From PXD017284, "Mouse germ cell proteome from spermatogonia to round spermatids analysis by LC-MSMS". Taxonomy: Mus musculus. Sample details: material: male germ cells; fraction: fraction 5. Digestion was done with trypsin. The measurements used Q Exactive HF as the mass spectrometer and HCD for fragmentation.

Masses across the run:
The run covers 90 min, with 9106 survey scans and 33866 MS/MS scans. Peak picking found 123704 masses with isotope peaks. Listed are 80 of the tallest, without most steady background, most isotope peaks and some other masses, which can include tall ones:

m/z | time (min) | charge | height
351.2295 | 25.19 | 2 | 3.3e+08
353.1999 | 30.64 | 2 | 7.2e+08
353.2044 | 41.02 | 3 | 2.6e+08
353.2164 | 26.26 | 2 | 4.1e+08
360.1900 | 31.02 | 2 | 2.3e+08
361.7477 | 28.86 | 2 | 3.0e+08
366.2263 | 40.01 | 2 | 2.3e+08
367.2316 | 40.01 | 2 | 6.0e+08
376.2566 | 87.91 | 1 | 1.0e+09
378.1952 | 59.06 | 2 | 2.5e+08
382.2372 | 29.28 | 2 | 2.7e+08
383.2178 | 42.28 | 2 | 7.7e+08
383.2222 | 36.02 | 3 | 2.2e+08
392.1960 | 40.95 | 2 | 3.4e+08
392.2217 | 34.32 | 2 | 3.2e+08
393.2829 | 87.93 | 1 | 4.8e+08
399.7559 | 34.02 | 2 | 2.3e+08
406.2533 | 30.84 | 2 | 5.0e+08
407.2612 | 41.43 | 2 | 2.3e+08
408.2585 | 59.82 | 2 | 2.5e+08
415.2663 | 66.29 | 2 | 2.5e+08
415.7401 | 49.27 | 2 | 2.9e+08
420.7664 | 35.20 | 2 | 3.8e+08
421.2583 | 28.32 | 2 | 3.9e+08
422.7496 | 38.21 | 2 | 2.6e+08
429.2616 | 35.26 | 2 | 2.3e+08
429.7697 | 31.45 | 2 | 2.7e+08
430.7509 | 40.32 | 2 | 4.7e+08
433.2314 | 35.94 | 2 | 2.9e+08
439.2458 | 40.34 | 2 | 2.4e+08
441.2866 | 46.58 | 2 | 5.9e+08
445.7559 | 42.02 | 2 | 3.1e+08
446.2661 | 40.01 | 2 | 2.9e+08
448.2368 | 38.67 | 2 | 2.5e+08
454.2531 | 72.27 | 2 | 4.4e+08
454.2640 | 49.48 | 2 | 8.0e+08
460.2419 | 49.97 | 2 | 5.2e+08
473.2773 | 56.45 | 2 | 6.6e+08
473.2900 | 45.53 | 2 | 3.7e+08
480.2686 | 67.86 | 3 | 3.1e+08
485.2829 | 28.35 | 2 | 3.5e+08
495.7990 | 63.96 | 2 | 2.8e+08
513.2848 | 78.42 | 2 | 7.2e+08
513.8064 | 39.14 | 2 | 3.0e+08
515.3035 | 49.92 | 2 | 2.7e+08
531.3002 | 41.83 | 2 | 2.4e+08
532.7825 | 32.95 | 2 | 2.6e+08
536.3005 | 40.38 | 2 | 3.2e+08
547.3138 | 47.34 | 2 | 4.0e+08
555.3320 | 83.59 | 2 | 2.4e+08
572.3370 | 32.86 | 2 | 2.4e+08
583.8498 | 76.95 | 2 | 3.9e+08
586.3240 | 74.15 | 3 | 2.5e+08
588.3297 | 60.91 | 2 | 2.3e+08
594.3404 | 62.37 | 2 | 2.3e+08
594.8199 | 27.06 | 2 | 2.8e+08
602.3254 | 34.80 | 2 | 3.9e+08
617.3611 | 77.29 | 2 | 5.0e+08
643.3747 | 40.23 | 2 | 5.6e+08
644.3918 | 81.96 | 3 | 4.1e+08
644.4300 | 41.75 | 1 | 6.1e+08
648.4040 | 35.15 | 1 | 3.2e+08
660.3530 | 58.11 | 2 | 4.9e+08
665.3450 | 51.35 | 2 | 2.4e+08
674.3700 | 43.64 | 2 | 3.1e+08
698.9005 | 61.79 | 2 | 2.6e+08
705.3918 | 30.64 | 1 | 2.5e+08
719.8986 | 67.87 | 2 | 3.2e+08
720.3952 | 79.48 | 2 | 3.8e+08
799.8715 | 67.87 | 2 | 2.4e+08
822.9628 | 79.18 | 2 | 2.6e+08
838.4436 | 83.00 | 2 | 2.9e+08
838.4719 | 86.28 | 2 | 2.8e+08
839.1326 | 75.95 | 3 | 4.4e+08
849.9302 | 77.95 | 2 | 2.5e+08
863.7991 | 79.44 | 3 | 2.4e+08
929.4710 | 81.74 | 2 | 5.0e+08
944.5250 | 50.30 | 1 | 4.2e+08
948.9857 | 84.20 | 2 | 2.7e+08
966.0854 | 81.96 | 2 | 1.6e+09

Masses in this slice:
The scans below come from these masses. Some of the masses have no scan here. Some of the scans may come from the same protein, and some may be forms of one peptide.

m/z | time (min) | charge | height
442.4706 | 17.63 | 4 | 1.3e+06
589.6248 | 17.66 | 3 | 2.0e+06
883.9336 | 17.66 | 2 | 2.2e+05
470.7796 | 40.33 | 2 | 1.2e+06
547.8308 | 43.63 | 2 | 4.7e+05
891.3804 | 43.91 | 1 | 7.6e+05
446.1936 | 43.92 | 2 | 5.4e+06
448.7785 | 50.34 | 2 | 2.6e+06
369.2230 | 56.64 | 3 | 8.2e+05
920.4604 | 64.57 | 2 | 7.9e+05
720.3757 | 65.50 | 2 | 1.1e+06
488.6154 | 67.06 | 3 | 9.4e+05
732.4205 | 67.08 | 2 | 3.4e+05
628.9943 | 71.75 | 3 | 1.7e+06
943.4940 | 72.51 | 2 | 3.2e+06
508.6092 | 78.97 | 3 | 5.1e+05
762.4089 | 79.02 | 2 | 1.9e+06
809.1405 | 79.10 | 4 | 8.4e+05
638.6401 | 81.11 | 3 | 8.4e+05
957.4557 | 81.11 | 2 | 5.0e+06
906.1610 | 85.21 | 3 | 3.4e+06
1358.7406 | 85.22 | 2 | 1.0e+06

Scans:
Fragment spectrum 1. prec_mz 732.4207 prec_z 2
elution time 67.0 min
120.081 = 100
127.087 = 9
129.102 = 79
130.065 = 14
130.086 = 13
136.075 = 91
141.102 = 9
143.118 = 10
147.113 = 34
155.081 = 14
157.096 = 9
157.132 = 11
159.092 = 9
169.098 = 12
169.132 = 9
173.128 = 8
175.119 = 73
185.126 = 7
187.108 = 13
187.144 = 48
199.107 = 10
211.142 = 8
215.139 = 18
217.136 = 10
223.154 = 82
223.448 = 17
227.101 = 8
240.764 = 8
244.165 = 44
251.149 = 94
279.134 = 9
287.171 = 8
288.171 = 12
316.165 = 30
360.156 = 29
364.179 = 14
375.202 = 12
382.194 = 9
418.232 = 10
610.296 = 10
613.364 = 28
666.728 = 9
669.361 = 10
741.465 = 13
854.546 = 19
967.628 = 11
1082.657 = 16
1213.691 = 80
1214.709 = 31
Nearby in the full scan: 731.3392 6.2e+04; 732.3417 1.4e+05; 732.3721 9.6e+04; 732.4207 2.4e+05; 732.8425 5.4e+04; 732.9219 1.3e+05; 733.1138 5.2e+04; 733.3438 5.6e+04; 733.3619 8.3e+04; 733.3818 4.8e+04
Rank 1: HLMDLLKPELVR
Posterior probability: 0.99
Source protein: Gamma-tubulin complex component 3 (Tubgcp3, P58854)
Peak identities:
y1	175.119
a2	223.154
b2	251.149
int. LMD	360.156
b3-18	364.179
b3	382.194
b5	610.296
y5	613.364
y6	741.465
y7	854.546
y8	967.628
y9	1082.657
y10	1213.691

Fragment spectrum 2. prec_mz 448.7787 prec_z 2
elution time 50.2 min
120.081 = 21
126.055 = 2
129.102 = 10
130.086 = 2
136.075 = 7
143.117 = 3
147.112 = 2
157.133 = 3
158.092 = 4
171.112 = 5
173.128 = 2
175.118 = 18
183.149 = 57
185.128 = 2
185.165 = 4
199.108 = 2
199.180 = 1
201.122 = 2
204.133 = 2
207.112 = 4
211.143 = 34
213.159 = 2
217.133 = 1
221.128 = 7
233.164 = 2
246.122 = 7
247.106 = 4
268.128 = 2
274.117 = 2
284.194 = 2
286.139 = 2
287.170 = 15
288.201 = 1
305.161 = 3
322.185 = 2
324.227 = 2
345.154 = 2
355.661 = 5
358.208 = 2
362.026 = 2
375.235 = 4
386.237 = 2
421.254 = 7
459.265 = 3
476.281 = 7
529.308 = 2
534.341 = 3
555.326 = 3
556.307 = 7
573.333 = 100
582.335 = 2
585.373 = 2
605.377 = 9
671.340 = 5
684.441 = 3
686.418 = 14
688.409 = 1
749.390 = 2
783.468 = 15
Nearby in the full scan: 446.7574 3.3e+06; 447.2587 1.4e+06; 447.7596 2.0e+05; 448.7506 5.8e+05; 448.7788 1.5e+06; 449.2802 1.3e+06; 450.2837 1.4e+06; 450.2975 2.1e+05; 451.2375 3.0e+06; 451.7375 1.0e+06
Rank 1: IPIPTSLR
Posterior probability: 0.99
Source protein: Large ribosomal subunit protein uL14m (Mrpl14, Q9D1I6)
Peak identities:
y1-17	158.092
int. PT-28	171.112
int. SL-28	173.128
y1	175.118
a2	183.149
int. PT	199.108
int. SL	201.122
b2	211.143
int. PTS-18	268.128
int. PTS	286.139
y5(2+)	287.170
y2	288.201
b3	324.227
y3-17	358.208
y3	375.235
y4	476.281
y5-18	555.326
y5-17	556.307
y5	573.333
y6	686.418
y7	783.468

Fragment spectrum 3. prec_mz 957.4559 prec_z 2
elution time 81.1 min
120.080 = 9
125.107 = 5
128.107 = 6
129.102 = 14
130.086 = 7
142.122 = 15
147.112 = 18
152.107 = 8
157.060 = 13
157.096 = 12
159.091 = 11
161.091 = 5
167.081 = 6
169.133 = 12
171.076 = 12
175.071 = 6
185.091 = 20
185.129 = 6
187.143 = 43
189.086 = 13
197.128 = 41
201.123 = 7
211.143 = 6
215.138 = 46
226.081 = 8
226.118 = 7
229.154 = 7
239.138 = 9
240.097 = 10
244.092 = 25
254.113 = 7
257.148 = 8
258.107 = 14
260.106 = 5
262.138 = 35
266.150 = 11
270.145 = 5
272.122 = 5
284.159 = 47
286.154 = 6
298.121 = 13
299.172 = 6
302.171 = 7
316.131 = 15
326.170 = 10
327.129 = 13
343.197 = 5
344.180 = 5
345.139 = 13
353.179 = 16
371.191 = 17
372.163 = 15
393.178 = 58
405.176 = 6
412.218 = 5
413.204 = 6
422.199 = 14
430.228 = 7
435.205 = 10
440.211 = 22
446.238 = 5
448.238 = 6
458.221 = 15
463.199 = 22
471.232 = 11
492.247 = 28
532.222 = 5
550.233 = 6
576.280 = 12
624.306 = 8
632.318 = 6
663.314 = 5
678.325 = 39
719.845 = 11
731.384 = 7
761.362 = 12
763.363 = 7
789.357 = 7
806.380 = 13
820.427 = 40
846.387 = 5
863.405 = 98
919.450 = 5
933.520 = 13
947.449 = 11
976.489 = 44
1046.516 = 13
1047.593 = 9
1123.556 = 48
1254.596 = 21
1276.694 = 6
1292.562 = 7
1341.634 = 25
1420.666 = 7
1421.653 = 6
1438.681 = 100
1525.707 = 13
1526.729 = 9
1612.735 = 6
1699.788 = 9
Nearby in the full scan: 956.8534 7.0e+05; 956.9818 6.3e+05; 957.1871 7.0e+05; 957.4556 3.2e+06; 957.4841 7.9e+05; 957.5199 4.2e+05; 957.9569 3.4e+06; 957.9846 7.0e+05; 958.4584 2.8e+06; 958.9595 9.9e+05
Rank 1: LTSSSPSMFIGQWVMDK
Posterior probability: 0.99
Source protein: Alsin (Als2, Q920R0)
Peak identities:
immonium F	120.080
y1-18	129.102
y1-17	130.086
y1	147.112
int. SS-18	157.060
int. SP-28	157.096
immonium W	159.091
int. TS-28	161.091
int. SP-18	167.081
int. TS-18	171.076
int. SS	175.071
int. SP	185.091
a2	187.143
int. TS	189.086
b2-18	197.128
b2	215.138
int. SSP-18	254.113
y2	262.138
int. SSP	272.122
b3-18	284.159
int. WV	286.154
int. PSM-18	298.121
int. IGQ	299.172
b3	302.171
int. PSM	316.131
b4-18	371.191
int. GQW	372.163
y3	393.178
int. FIGQ	446.238
b5-18	458.221
int. PSMF	463.199
int. GQWV	471.232
y4	492.247
int. WVMD	532.222
int. PSMFI	576.280
y5	678.325
y12(2+)	719.845
y13(2+)	763.363
y6-17	789.357
y6	806.380
y7-17	846.387
y7	863.405
y8	976.489
y9	1123.556
y10	1254.596
y11	1341.634
y12-18	1420.666
y12-17	1421.653
y12	1438.681
y13	1525.707
y14	1612.735
y15	1699.788

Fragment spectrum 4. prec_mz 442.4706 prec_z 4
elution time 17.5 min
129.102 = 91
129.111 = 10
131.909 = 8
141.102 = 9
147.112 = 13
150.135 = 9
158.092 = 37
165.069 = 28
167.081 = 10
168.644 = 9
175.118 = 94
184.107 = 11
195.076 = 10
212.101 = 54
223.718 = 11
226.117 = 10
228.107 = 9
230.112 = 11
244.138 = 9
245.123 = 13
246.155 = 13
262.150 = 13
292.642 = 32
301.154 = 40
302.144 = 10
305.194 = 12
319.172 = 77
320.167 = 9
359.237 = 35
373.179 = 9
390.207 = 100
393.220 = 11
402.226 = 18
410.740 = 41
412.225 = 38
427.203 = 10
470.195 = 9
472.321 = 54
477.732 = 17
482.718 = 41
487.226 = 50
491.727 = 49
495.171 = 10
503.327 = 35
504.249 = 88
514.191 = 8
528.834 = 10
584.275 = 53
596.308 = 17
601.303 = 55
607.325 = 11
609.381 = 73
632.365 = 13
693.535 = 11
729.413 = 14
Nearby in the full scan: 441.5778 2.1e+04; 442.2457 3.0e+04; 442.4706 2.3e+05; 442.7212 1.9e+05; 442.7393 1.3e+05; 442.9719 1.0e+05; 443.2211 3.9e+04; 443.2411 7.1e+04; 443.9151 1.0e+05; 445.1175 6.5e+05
Rank 1: KNNIHC(cam)NTIAPNAGSR
Posterior probability: 0.99
Source protein: Peroxisomal multifunctional enzyme type 2 (Hsd17b4, P51660)
Peak identities:
y1-17	158.092
y1	175.118
int. PN-28	184.107
int. PN	212.101
b2-17	226.117
y2-18	244.138
y2-17	245.123
y2	262.150
y6-17(2+)	292.642
y6(2+)	301.154
y3-17	302.144
y3	319.172
y4-17	373.179
y4	390.207
y8(2+)	393.220
b8-18(2+)	482.718
y5-17	487.226
b8(2+)	491.727
y5	504.249
y6-17	584.275
y6	601.303
b5	607.325

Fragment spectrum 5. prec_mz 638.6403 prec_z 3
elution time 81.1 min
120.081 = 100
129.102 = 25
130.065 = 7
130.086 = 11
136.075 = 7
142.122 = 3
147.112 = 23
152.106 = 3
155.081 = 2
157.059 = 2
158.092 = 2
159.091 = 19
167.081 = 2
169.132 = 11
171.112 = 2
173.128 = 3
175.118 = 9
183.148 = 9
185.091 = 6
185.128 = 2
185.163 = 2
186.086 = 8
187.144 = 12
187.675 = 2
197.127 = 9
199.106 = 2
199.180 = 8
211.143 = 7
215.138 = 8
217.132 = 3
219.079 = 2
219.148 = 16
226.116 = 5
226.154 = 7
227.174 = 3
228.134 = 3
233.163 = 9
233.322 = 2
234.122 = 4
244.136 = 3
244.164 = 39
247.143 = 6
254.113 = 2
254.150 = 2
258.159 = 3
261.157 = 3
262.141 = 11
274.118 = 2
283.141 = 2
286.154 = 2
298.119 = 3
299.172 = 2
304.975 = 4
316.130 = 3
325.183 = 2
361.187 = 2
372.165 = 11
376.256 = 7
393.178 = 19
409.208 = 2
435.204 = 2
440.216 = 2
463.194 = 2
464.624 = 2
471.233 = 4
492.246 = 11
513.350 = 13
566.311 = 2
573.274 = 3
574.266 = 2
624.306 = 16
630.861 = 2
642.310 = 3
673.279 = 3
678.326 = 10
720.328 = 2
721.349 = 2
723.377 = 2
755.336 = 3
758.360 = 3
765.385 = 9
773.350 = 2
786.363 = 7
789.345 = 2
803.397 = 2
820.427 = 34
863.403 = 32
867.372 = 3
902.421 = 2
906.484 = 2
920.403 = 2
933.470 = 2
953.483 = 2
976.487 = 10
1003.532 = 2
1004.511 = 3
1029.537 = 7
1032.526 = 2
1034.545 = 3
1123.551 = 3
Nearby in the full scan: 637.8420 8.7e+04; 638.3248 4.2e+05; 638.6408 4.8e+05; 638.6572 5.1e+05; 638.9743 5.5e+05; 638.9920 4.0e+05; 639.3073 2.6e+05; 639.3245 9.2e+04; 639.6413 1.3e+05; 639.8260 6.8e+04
The same neutral mass as scan 3, in a different charge state and at about the same time. Shared peaks include that scan's y1, y2, y3, y4, y5, y7, y8 and y9.
Rank 1: LTSSSPSMFIGQWVMDK
Posterior probability: 0.99
Source protein: Alsin (Als2, Q920R0)
Peak identities:
immonium F	120.081
y1-18	129.102
y1-17	130.086
y1	147.112
int. GQ-28	158.092
immonium W	159.091
int. SP-18	167.081
int. IG	171.112
int. SP	185.091
int. GQ	186.086
a2	187.144
b2-18	197.127
b2	215.138
int. SM	219.079
int. FI-28	233.163
int. WV-28	258.159
int. FI	261.157
y2	262.141
int. WV	286.154
int. PSM-18	298.119
int. IGQ	299.172
int. PSM	316.130
int. GQW	372.165
y3	393.178
int. GQWV	471.233
y4	492.246
b7-18	642.310
y5	678.326
b8-18	773.350
y7	863.403
y8	976.487
y9	1123.551

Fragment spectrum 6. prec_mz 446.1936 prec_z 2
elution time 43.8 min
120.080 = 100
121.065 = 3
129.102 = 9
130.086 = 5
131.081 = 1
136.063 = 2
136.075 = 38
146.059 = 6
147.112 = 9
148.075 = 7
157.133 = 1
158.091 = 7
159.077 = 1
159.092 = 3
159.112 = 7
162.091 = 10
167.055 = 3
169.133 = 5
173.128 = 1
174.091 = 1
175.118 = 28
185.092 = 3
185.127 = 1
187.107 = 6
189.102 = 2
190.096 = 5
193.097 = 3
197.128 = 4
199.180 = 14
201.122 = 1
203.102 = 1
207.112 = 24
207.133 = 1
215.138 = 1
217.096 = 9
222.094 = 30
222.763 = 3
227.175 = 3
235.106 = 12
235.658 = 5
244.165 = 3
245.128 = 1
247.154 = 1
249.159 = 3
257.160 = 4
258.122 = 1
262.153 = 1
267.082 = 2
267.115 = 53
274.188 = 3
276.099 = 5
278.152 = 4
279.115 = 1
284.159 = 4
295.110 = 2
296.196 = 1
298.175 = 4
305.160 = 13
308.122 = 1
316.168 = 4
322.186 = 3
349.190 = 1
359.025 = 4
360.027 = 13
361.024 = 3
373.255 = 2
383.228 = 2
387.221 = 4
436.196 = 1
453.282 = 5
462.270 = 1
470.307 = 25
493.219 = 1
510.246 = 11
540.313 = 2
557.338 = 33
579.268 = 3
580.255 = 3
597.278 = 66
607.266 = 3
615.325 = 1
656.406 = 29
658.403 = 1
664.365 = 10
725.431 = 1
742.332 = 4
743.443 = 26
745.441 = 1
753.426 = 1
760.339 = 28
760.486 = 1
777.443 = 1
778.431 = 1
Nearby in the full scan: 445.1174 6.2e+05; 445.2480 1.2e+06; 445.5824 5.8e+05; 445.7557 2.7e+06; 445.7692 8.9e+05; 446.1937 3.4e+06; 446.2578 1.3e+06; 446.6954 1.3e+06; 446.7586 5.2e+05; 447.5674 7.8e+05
Rank 1: MYSGMFR
Posterior probability: 0.98
Source protein: Alsin (Als2, Q920R0)
Peak identities:
immonium F	120.080
immonium Y	136.075
y1-17	158.091
y1	175.118
a2	267.115
int. SGM	276.099
int. MF	279.115
b2	295.110
y2-17	305.160
int. YSG	308.122
y2	322.186
y3-17	436.196
y4-17	493.219
y4	510.246
y5-18	579.268
y5-17	580.255
y5	597.278
y6-18	742.332
y6	760.339
Likely co-fragmented peptide: FSVSPVVR [z=2] - b2 235.106, y2 274.188, y3 373.255, y4 470.307, y5 557.338, y6 656.406, y7 743.443

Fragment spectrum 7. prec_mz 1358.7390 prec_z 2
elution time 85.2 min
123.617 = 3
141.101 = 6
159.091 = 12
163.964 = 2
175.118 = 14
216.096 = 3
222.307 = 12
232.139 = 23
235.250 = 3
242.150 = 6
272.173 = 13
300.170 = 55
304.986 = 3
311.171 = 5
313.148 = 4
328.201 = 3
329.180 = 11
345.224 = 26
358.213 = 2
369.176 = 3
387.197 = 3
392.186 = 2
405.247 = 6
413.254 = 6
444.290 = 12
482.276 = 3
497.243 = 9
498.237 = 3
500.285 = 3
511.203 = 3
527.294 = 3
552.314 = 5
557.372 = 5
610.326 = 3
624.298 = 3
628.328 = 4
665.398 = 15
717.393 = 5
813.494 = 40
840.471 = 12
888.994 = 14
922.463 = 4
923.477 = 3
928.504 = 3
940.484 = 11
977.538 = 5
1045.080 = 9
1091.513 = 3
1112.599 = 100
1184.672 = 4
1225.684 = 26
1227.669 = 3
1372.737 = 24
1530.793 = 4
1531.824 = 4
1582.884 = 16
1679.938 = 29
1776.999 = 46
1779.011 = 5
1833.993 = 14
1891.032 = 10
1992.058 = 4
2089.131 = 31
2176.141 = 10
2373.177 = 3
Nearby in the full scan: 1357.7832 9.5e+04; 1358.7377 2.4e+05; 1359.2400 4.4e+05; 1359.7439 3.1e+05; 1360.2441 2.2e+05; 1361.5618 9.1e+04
Rank 1: LWLQSPTGGPPPIFLPSDGQALVLGR
Posterior probability: 0.99
Source protein: Bifunctional polynucleotide phosphatase/kinase (Pnkp, Q9JLV6)
Peak identities:
immonium W	159.091
y1	175.118
int. QS	216.096
y2	232.139
int. LQ	242.150
a2	272.173
b2	300.170
int. LQS-18	311.171
int. QSP	313.148
y3-17	328.201
int. LQS	329.180
y3	345.224
int. PIF	358.213
int. PPPI	405.247
b3	413.254
y4	444.290
int. PPPIF	552.314
y5	557.372
b5-18	610.326
int. PPPIFL	665.398
y8	813.494
y16(2+)	840.471
y17(2+)	888.994
b9-18	922.463
y9	928.504
b9	940.484
y21(2+)	1045.080
y11	1112.599
y12	1225.684
y13	1372.737
y15	1582.884
y16	1679.938
y17	1776.999
y18	1833.993
y19	1891.032
y20	1992.058
y21	2089.131
y22	2176.141

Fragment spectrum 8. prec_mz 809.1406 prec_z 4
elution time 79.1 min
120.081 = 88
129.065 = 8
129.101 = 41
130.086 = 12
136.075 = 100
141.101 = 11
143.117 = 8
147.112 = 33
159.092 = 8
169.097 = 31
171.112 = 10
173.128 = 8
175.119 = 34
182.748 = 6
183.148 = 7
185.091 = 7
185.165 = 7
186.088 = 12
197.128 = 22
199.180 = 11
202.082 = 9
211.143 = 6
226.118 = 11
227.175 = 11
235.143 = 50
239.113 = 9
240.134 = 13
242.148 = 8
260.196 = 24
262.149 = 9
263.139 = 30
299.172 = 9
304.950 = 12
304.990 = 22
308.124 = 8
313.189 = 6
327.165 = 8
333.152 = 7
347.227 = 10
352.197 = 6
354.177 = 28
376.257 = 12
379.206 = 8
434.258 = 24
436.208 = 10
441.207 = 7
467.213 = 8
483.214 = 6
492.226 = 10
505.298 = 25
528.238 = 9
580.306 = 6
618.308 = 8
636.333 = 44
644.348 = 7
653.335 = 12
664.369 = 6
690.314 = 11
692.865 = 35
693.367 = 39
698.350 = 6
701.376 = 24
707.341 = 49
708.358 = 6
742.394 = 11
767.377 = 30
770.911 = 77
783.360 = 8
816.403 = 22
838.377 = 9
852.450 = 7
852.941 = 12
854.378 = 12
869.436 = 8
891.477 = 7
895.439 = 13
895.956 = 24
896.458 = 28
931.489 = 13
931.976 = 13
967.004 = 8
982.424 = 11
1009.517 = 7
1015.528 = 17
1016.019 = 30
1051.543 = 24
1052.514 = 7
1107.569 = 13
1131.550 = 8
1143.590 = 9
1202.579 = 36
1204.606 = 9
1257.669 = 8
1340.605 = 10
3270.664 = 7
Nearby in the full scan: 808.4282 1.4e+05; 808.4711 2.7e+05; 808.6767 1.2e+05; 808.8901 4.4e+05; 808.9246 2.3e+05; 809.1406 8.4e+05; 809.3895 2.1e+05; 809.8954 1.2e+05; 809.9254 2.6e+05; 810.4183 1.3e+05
Rank 1: QLHEQAM(ox)QFGQLLTHLDTTQQMMASSLK selected as M+2
Posterior probability: 0.75
Other possibilities: QLHEQAM(ox)QFGQ(deam)LLTHLDTTQQMMASSLK selected as M+1 (0.20)
Source protein: Dynactin subunit 2 (Dctn2, Q99KJ8)
Peak identities (first sequence):
immonium F	120.081
y1-18	129.101
y1-17	130.086
y1	147.112
b2	242.148
y2	260.196
int. GQL	299.172
int. QFG	333.152
y3	347.227
int. LTH	352.197
b6(2+)	354.177
b3	379.206
y4	434.258
b8-17(2+)	483.214
y5	505.298
y6	636.333
b6-17	690.314
b6	707.341
y7	767.377
b7	854.378
y8	895.439
b8	982.424
y12	1340.605

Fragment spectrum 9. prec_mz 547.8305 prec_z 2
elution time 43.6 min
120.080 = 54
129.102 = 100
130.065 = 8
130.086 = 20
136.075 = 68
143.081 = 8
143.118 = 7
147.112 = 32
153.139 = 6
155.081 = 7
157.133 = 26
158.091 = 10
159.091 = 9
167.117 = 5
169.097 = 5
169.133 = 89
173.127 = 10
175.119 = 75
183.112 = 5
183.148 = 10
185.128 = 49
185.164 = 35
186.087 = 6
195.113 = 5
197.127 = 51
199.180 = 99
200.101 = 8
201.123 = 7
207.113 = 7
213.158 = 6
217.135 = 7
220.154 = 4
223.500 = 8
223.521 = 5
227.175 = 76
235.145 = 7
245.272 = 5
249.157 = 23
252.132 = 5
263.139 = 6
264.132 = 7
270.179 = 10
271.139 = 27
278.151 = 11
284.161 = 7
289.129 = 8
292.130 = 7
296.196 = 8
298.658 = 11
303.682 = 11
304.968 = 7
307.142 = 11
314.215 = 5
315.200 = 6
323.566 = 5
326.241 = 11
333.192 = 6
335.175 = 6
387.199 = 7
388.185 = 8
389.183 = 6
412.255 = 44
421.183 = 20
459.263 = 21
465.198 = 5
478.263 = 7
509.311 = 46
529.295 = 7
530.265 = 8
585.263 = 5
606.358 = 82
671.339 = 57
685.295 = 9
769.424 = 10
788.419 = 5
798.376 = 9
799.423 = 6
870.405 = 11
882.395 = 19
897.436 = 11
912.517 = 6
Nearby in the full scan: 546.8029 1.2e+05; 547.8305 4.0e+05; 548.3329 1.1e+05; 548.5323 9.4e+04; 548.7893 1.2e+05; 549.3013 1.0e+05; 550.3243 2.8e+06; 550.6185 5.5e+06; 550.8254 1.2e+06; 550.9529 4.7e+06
Rank 1: LIVYPPPPAK
Posterior probability: 0.99
Source protein: Sentrin-specific protease 6 (Senp6, Q6P7W0)
Peak identities:
y1-18	129.102
y1-17	130.086
immonium Y	136.075
y1	147.112
a2	199.180
y2-17	201.123
b2	227.175
y6(2+)	303.682
y3	315.200
b3	326.241
y4	412.255
y5	509.311
y6	606.358
y7	769.424

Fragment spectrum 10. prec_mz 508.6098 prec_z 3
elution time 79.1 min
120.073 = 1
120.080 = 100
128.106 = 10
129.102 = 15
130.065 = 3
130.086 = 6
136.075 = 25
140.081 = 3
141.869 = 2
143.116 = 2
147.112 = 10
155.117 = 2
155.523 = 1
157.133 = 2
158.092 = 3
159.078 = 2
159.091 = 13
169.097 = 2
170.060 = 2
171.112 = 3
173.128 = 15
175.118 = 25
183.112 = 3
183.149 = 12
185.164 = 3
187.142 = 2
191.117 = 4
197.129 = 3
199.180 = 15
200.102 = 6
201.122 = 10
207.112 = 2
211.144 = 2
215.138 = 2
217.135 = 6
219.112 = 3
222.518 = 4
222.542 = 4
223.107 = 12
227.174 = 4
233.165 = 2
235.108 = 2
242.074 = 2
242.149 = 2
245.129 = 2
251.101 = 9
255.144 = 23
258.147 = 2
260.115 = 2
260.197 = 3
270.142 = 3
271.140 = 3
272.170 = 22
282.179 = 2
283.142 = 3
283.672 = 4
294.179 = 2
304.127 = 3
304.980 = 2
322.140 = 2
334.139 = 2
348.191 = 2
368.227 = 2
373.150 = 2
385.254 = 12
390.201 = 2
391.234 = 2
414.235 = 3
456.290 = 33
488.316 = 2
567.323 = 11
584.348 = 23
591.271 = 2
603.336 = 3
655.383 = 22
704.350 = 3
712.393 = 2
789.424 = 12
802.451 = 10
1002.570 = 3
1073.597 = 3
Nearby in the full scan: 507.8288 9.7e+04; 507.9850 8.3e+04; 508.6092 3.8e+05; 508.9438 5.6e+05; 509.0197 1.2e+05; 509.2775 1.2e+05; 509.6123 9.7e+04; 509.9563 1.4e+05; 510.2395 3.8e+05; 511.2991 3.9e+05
Rank 1: VTSYASLFAQALPR
Posterior probability: 0.99
Source protein: Gamma-tubulin complex component 3 (Tubgcp3, P58854)
Peak identities:
immonium F	120.080
immonium Y	136.075
y1-17	158.092
a2	173.128
y1	175.118
b2-18	183.112
int. LP-28	183.149
int. FA-28	191.117
int. AQ	200.102
b2	201.122
int. YA-28	207.112
int. LP	211.144
int. FA	219.112
int. SY-28	223.107
int. YA	235.108
int. SY	251.101
y2-17	255.144
b3-18	270.142
int. AQA	271.140
y2	272.170
int. ALP	282.179
int. SYA-18	304.127
int. SYA	322.140
int. SLF	348.191
y3-17	368.227
y3	385.254
y4	456.290
y5-17	567.323
y5	584.348
b6-18	591.271
y6	655.383
b7-18	704.350
y7	802.451
y9	1002.570
y10	1073.597

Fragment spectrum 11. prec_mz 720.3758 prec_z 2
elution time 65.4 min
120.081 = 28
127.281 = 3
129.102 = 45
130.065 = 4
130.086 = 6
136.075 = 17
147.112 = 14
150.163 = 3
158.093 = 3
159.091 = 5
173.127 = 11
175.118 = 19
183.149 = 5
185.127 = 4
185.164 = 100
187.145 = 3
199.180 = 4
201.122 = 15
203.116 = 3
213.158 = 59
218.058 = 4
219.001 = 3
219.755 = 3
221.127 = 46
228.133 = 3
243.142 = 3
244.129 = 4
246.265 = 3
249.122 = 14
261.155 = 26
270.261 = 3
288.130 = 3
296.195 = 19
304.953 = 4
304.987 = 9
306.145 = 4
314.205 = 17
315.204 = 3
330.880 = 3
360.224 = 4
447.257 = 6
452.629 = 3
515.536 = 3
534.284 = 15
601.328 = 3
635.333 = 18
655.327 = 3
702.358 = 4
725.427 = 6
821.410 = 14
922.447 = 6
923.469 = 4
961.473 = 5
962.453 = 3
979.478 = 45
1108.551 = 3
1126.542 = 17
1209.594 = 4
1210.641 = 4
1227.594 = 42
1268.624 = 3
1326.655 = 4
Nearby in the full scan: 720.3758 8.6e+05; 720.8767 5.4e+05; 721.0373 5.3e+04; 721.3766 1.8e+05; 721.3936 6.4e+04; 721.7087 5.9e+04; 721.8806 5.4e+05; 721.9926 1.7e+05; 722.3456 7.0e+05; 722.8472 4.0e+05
Rank 1: IVTFGTWTSSVNK
Posterior probability: 0.99
Source protein: E3 ubiquitin-protein ligase XIAP (Xiap, Q60989)
Peak identities:
immonium F	120.081
y1-18	129.102
y1-17	130.086
y1	147.112
immonium W	159.091
int. VT-28	173.127
a2	185.164
int. VT	201.122
b2	213.158
int. TF-28	221.127
y2-18	243.142
y2-17	244.129
int. TF	249.122
y2	261.155
int. TW	288.130
b3-18	296.195
int. TFG	306.145
b3	314.205
y3	360.224
y4	447.257
y5	534.284
b6-18	601.328
y6	635.333
y12-17(2+)	655.327
y7	821.410
y8	922.447
y9-18	961.473
y9-17	962.453
y9	979.478
y10-18	1108.551
y10	1126.542
y11-18	1209.594
y11	1227.594
y12	1326.655

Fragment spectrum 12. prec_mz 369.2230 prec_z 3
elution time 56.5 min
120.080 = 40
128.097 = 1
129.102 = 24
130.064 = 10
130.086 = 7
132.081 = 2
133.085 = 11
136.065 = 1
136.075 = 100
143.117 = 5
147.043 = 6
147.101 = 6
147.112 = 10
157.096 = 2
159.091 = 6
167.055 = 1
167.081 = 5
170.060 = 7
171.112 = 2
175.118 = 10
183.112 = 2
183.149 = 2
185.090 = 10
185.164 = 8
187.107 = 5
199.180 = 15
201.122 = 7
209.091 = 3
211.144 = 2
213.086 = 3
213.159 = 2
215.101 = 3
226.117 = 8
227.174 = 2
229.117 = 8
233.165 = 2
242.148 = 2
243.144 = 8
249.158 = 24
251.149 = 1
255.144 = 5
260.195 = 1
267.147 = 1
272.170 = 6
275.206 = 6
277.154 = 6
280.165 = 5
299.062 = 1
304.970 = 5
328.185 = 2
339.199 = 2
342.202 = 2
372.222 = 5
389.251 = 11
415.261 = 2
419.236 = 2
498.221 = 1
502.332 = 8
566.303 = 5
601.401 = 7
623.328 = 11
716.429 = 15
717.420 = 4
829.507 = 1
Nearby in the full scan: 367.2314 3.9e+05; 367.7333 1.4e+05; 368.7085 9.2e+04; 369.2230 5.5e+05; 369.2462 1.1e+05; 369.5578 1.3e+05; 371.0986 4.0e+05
Rank 1: YLLDVLNKK
Posterior probability: 0.99
Source protein: Gamma-tubulin complex component 3 (Tubgcp3, P58854)
Peak identities:
y1-18	129.102
y1-17	130.086
immonium Y	136.075
y1	147.112
int. VL-28	185.164
int. DV-28	187.107
int. LL-28	199.180
int. LD-28	201.122
int. VL	213.159
int. DV	215.101
int. LL	227.174
int. LD	229.117
int. NK	243.144
a2	249.158
y2	275.206
b2	277.154
int. LDV	328.185
int. LLD	342.202
b3-18	372.222
y3	389.251
y7(2+)	415.261
y4	502.332
y5	601.401
y6	716.429
b6	717.420
y7	829.507

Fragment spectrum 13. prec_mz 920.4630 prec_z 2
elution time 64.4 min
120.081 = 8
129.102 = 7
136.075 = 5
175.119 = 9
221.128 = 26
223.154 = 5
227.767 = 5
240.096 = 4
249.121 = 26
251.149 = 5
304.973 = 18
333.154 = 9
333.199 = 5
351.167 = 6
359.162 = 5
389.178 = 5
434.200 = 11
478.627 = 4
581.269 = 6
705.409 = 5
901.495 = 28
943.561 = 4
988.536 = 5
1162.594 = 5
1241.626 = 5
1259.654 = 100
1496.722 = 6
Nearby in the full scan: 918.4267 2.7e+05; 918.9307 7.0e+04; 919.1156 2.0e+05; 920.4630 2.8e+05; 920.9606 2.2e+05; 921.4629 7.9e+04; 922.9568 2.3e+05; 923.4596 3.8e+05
Rank 1: TFANFPSSSPVSASTLAR
Posterior probability: 0.90
Source protein: E3 ubiquitin-protein ligase XIAP (Xiap, Q60989)
Peak identities:
immonium F	120.081
y1	175.119
a2	221.128
b2	249.121
int. FAN	333.154
b4	434.200
b5	581.269
y9	901.495
y10	988.536
y12	1162.594
y13-18	1241.626
y13	1259.654

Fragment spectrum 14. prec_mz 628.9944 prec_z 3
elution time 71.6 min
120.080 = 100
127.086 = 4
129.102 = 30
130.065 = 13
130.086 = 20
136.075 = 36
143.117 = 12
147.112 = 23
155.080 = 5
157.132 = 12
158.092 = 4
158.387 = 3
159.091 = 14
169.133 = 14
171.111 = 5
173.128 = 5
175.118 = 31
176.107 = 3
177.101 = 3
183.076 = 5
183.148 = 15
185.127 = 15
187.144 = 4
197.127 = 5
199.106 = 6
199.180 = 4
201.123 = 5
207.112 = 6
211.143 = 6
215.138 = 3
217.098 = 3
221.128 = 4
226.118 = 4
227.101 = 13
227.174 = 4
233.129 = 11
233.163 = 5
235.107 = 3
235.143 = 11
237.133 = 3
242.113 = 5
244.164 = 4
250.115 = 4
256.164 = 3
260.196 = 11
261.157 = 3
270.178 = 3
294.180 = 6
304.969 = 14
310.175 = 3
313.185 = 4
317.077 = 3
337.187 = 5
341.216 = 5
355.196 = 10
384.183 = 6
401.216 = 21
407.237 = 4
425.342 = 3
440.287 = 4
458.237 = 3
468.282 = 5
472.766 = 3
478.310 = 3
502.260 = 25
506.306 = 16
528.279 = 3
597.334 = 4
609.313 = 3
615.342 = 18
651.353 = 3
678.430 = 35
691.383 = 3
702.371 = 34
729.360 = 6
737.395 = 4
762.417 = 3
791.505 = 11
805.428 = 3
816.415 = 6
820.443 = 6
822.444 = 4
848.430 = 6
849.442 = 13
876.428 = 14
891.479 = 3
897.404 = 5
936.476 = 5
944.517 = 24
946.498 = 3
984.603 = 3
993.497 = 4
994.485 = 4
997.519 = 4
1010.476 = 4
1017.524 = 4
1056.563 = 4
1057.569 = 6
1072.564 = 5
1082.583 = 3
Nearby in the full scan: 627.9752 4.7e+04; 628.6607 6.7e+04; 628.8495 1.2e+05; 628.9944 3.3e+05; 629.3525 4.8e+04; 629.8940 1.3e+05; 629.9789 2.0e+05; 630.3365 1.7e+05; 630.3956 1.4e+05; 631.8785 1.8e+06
Rank 1: GLVHVWQAGSFSLTPER selected as M+1
Posterior probability: 0.99
Source protein: Alsin (Als2, Q920R0)
Peak identities:
immonium F	120.080
a2	143.117
y1-17	158.092
immonium W	159.091
b2	171.111
y1	175.118
b3	270.178
y3-17	384.183
y3	401.216
b4	407.237
a5	478.310
y4	502.260
b5	506.306
y5-18	597.334
y5	615.342
y6	702.371
b7	820.443
y15-18(2+)	848.430
y7	849.442
b8	891.479
y8	936.476
y9	993.497
b10-18	1017.524

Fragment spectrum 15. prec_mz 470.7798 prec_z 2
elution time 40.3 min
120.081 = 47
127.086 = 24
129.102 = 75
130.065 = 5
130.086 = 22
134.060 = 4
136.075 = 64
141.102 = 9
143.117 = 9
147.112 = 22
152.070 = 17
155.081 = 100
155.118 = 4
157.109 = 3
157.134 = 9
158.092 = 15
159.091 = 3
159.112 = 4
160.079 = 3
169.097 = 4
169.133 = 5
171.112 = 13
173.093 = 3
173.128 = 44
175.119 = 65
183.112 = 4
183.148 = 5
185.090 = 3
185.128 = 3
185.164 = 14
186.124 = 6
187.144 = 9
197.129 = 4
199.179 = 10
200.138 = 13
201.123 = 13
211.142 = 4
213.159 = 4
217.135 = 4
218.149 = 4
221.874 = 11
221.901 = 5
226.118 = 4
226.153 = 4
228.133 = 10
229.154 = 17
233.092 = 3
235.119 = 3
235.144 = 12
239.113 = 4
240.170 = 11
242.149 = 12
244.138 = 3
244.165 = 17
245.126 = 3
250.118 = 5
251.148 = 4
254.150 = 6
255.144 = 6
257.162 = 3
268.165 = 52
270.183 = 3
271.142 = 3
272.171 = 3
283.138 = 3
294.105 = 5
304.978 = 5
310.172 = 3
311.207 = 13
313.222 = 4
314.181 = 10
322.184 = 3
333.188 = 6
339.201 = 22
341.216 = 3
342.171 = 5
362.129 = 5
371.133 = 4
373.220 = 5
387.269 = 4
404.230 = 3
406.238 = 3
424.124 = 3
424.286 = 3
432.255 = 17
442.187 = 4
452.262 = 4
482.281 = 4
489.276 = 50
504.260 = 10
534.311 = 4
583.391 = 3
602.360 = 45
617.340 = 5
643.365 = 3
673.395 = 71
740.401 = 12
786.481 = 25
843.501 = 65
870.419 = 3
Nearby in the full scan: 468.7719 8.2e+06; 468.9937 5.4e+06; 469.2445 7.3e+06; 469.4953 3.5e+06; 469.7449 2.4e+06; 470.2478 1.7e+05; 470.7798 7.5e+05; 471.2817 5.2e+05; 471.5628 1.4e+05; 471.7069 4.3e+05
Rank 1: PGLALGTGVR
Posterior probability: 0.99
Source protein: NHS-like protein 3 (Nhsl3, A2A7S8)
Peak identities:
a2	127.086
int. GL-28	143.117
b2	155.081
y1-18	157.109
int. LA-28	157.134
y1-17	158.092
int. GL	171.112
y1	175.119
int. LA	185.128
a3	240.170
int. GLA	242.149
y2-17	257.162
b3	268.165
a4	311.207
y3-17	314.181
b4	339.201
y4	432.255
y5	489.276
y6	602.360
y7	673.395
y8	786.481
y9	843.501

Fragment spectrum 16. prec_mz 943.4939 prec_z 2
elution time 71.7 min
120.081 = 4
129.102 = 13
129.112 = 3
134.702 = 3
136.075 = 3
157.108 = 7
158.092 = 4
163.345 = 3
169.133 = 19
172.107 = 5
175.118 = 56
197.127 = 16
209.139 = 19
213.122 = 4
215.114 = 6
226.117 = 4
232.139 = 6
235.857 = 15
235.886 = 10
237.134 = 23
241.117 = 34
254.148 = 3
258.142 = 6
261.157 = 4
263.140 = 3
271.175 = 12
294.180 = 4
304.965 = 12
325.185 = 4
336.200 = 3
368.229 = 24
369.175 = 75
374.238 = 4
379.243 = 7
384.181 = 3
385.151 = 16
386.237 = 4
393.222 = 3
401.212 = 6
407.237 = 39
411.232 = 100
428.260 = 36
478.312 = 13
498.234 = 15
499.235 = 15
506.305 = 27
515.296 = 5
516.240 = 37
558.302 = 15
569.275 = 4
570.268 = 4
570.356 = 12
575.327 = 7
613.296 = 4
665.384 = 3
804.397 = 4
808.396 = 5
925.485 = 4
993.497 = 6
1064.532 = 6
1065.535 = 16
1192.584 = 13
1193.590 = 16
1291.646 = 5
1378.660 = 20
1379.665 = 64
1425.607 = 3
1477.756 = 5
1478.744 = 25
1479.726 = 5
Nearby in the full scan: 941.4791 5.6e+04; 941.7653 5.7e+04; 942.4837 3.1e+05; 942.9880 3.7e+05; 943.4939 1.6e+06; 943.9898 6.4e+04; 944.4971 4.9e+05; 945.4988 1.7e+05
Rank 1: GLVHVWQAGSFSLTPER selected as M+2
Posterior probability: 0.75
Other possibilities: something else (0.25)
Source protein: Alsin (Als2, Q920R0), if the peptide is right
Peak identities:
immonium F	120.081
immonium R	129.112
y1-18	157.108
y1-17	158.092
y1	175.118
a4	379.243
y3-17	384.181
y3	401.212
b4	407.237
a5	478.312
b5	506.305
y9	993.497
y10	1064.532
y10 M+1	1065.535
y11	1192.584
y11 M+1	1193.590
y12	1378.660
y12 M+1	1379.665

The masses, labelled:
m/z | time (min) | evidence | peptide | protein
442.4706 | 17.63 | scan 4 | KNNIHC(cam)NTIAPNAGSR | Hsd17b4
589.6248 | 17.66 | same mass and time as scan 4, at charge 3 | KNNIHC(cam)NTIAPNAGSR | Hsd17b4
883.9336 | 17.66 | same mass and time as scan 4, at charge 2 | KNNIHC(cam)NTIAPNAGSR | Hsd17b4
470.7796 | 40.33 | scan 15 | PGLALGTGVR | Nhsl3
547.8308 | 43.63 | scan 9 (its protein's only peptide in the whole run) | LIVYPPPPAK | Senp6 (rests on one peptide)
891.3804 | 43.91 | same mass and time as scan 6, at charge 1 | MYSGMFR | Als2
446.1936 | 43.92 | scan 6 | MYSGMFR | Als2
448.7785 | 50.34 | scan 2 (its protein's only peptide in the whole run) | IPIPTSLR | Mrpl14 (rests on one peptide)
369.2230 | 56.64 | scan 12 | YLLDVLNKK | Tubgcp3
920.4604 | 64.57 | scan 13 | TFANFPSSSPVSASTLAR | Xiap
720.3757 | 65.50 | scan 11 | IVTFGTWTSSVNK | Xiap
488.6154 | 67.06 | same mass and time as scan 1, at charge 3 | HLMDLLKPELVR | Tubgcp3
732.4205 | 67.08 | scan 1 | HLMDLLKPELVR | Tubgcp3
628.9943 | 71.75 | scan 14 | GLVHVWQAGSFSLTPER selected as M+1 | Als2
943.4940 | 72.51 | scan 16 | GLVHVWQAGSFSLTPER selected as M+2 (uncertain) | Als2, if the peptide is right
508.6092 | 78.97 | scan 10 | VTSYASLFAQALPR | Tubgcp3
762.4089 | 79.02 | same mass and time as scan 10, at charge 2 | VTSYASLFAQALPR | Tubgcp3
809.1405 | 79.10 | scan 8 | QLHEQAM(ox)QFGQLLTHLDTTQQMMASSLK selected as M+2 (uncertain) | Dctn2
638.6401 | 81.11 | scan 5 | LTSSSPSMFIGQWVMDK | Als2
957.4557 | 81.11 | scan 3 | LTSSSPSMFIGQWVMDK | Als2
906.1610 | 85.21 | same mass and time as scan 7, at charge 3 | LWLQSPTGGPPPIFLPSDGQALVLGR | Pnkp
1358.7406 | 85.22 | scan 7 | LWLQSPTGGPPPIFLPSDGQALVLGR | Pnkp

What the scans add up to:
- Scans 1, 10 and 12: 3 peptides of Gamma-tubulin complex component 3 (Tubgcp3, P58854). These scans cover residues 111-124, 542-550 and 574-585 of its 905 residues.
- Scans 3, 5, 6 and 14: 3 peptides of Alsin (Als2, Q920R0). These scans cover residues 18-34, 1065-1071 and 1137-1153 of its 1651 residues. Scan 16 may belong here too.
- Scans 11 and 13: 2 peptides of E3 ubiquitin-protein ligase XIAP (Xiap, Q60989). These scans cover residues 32-49 and 268-280 of its 496 residues.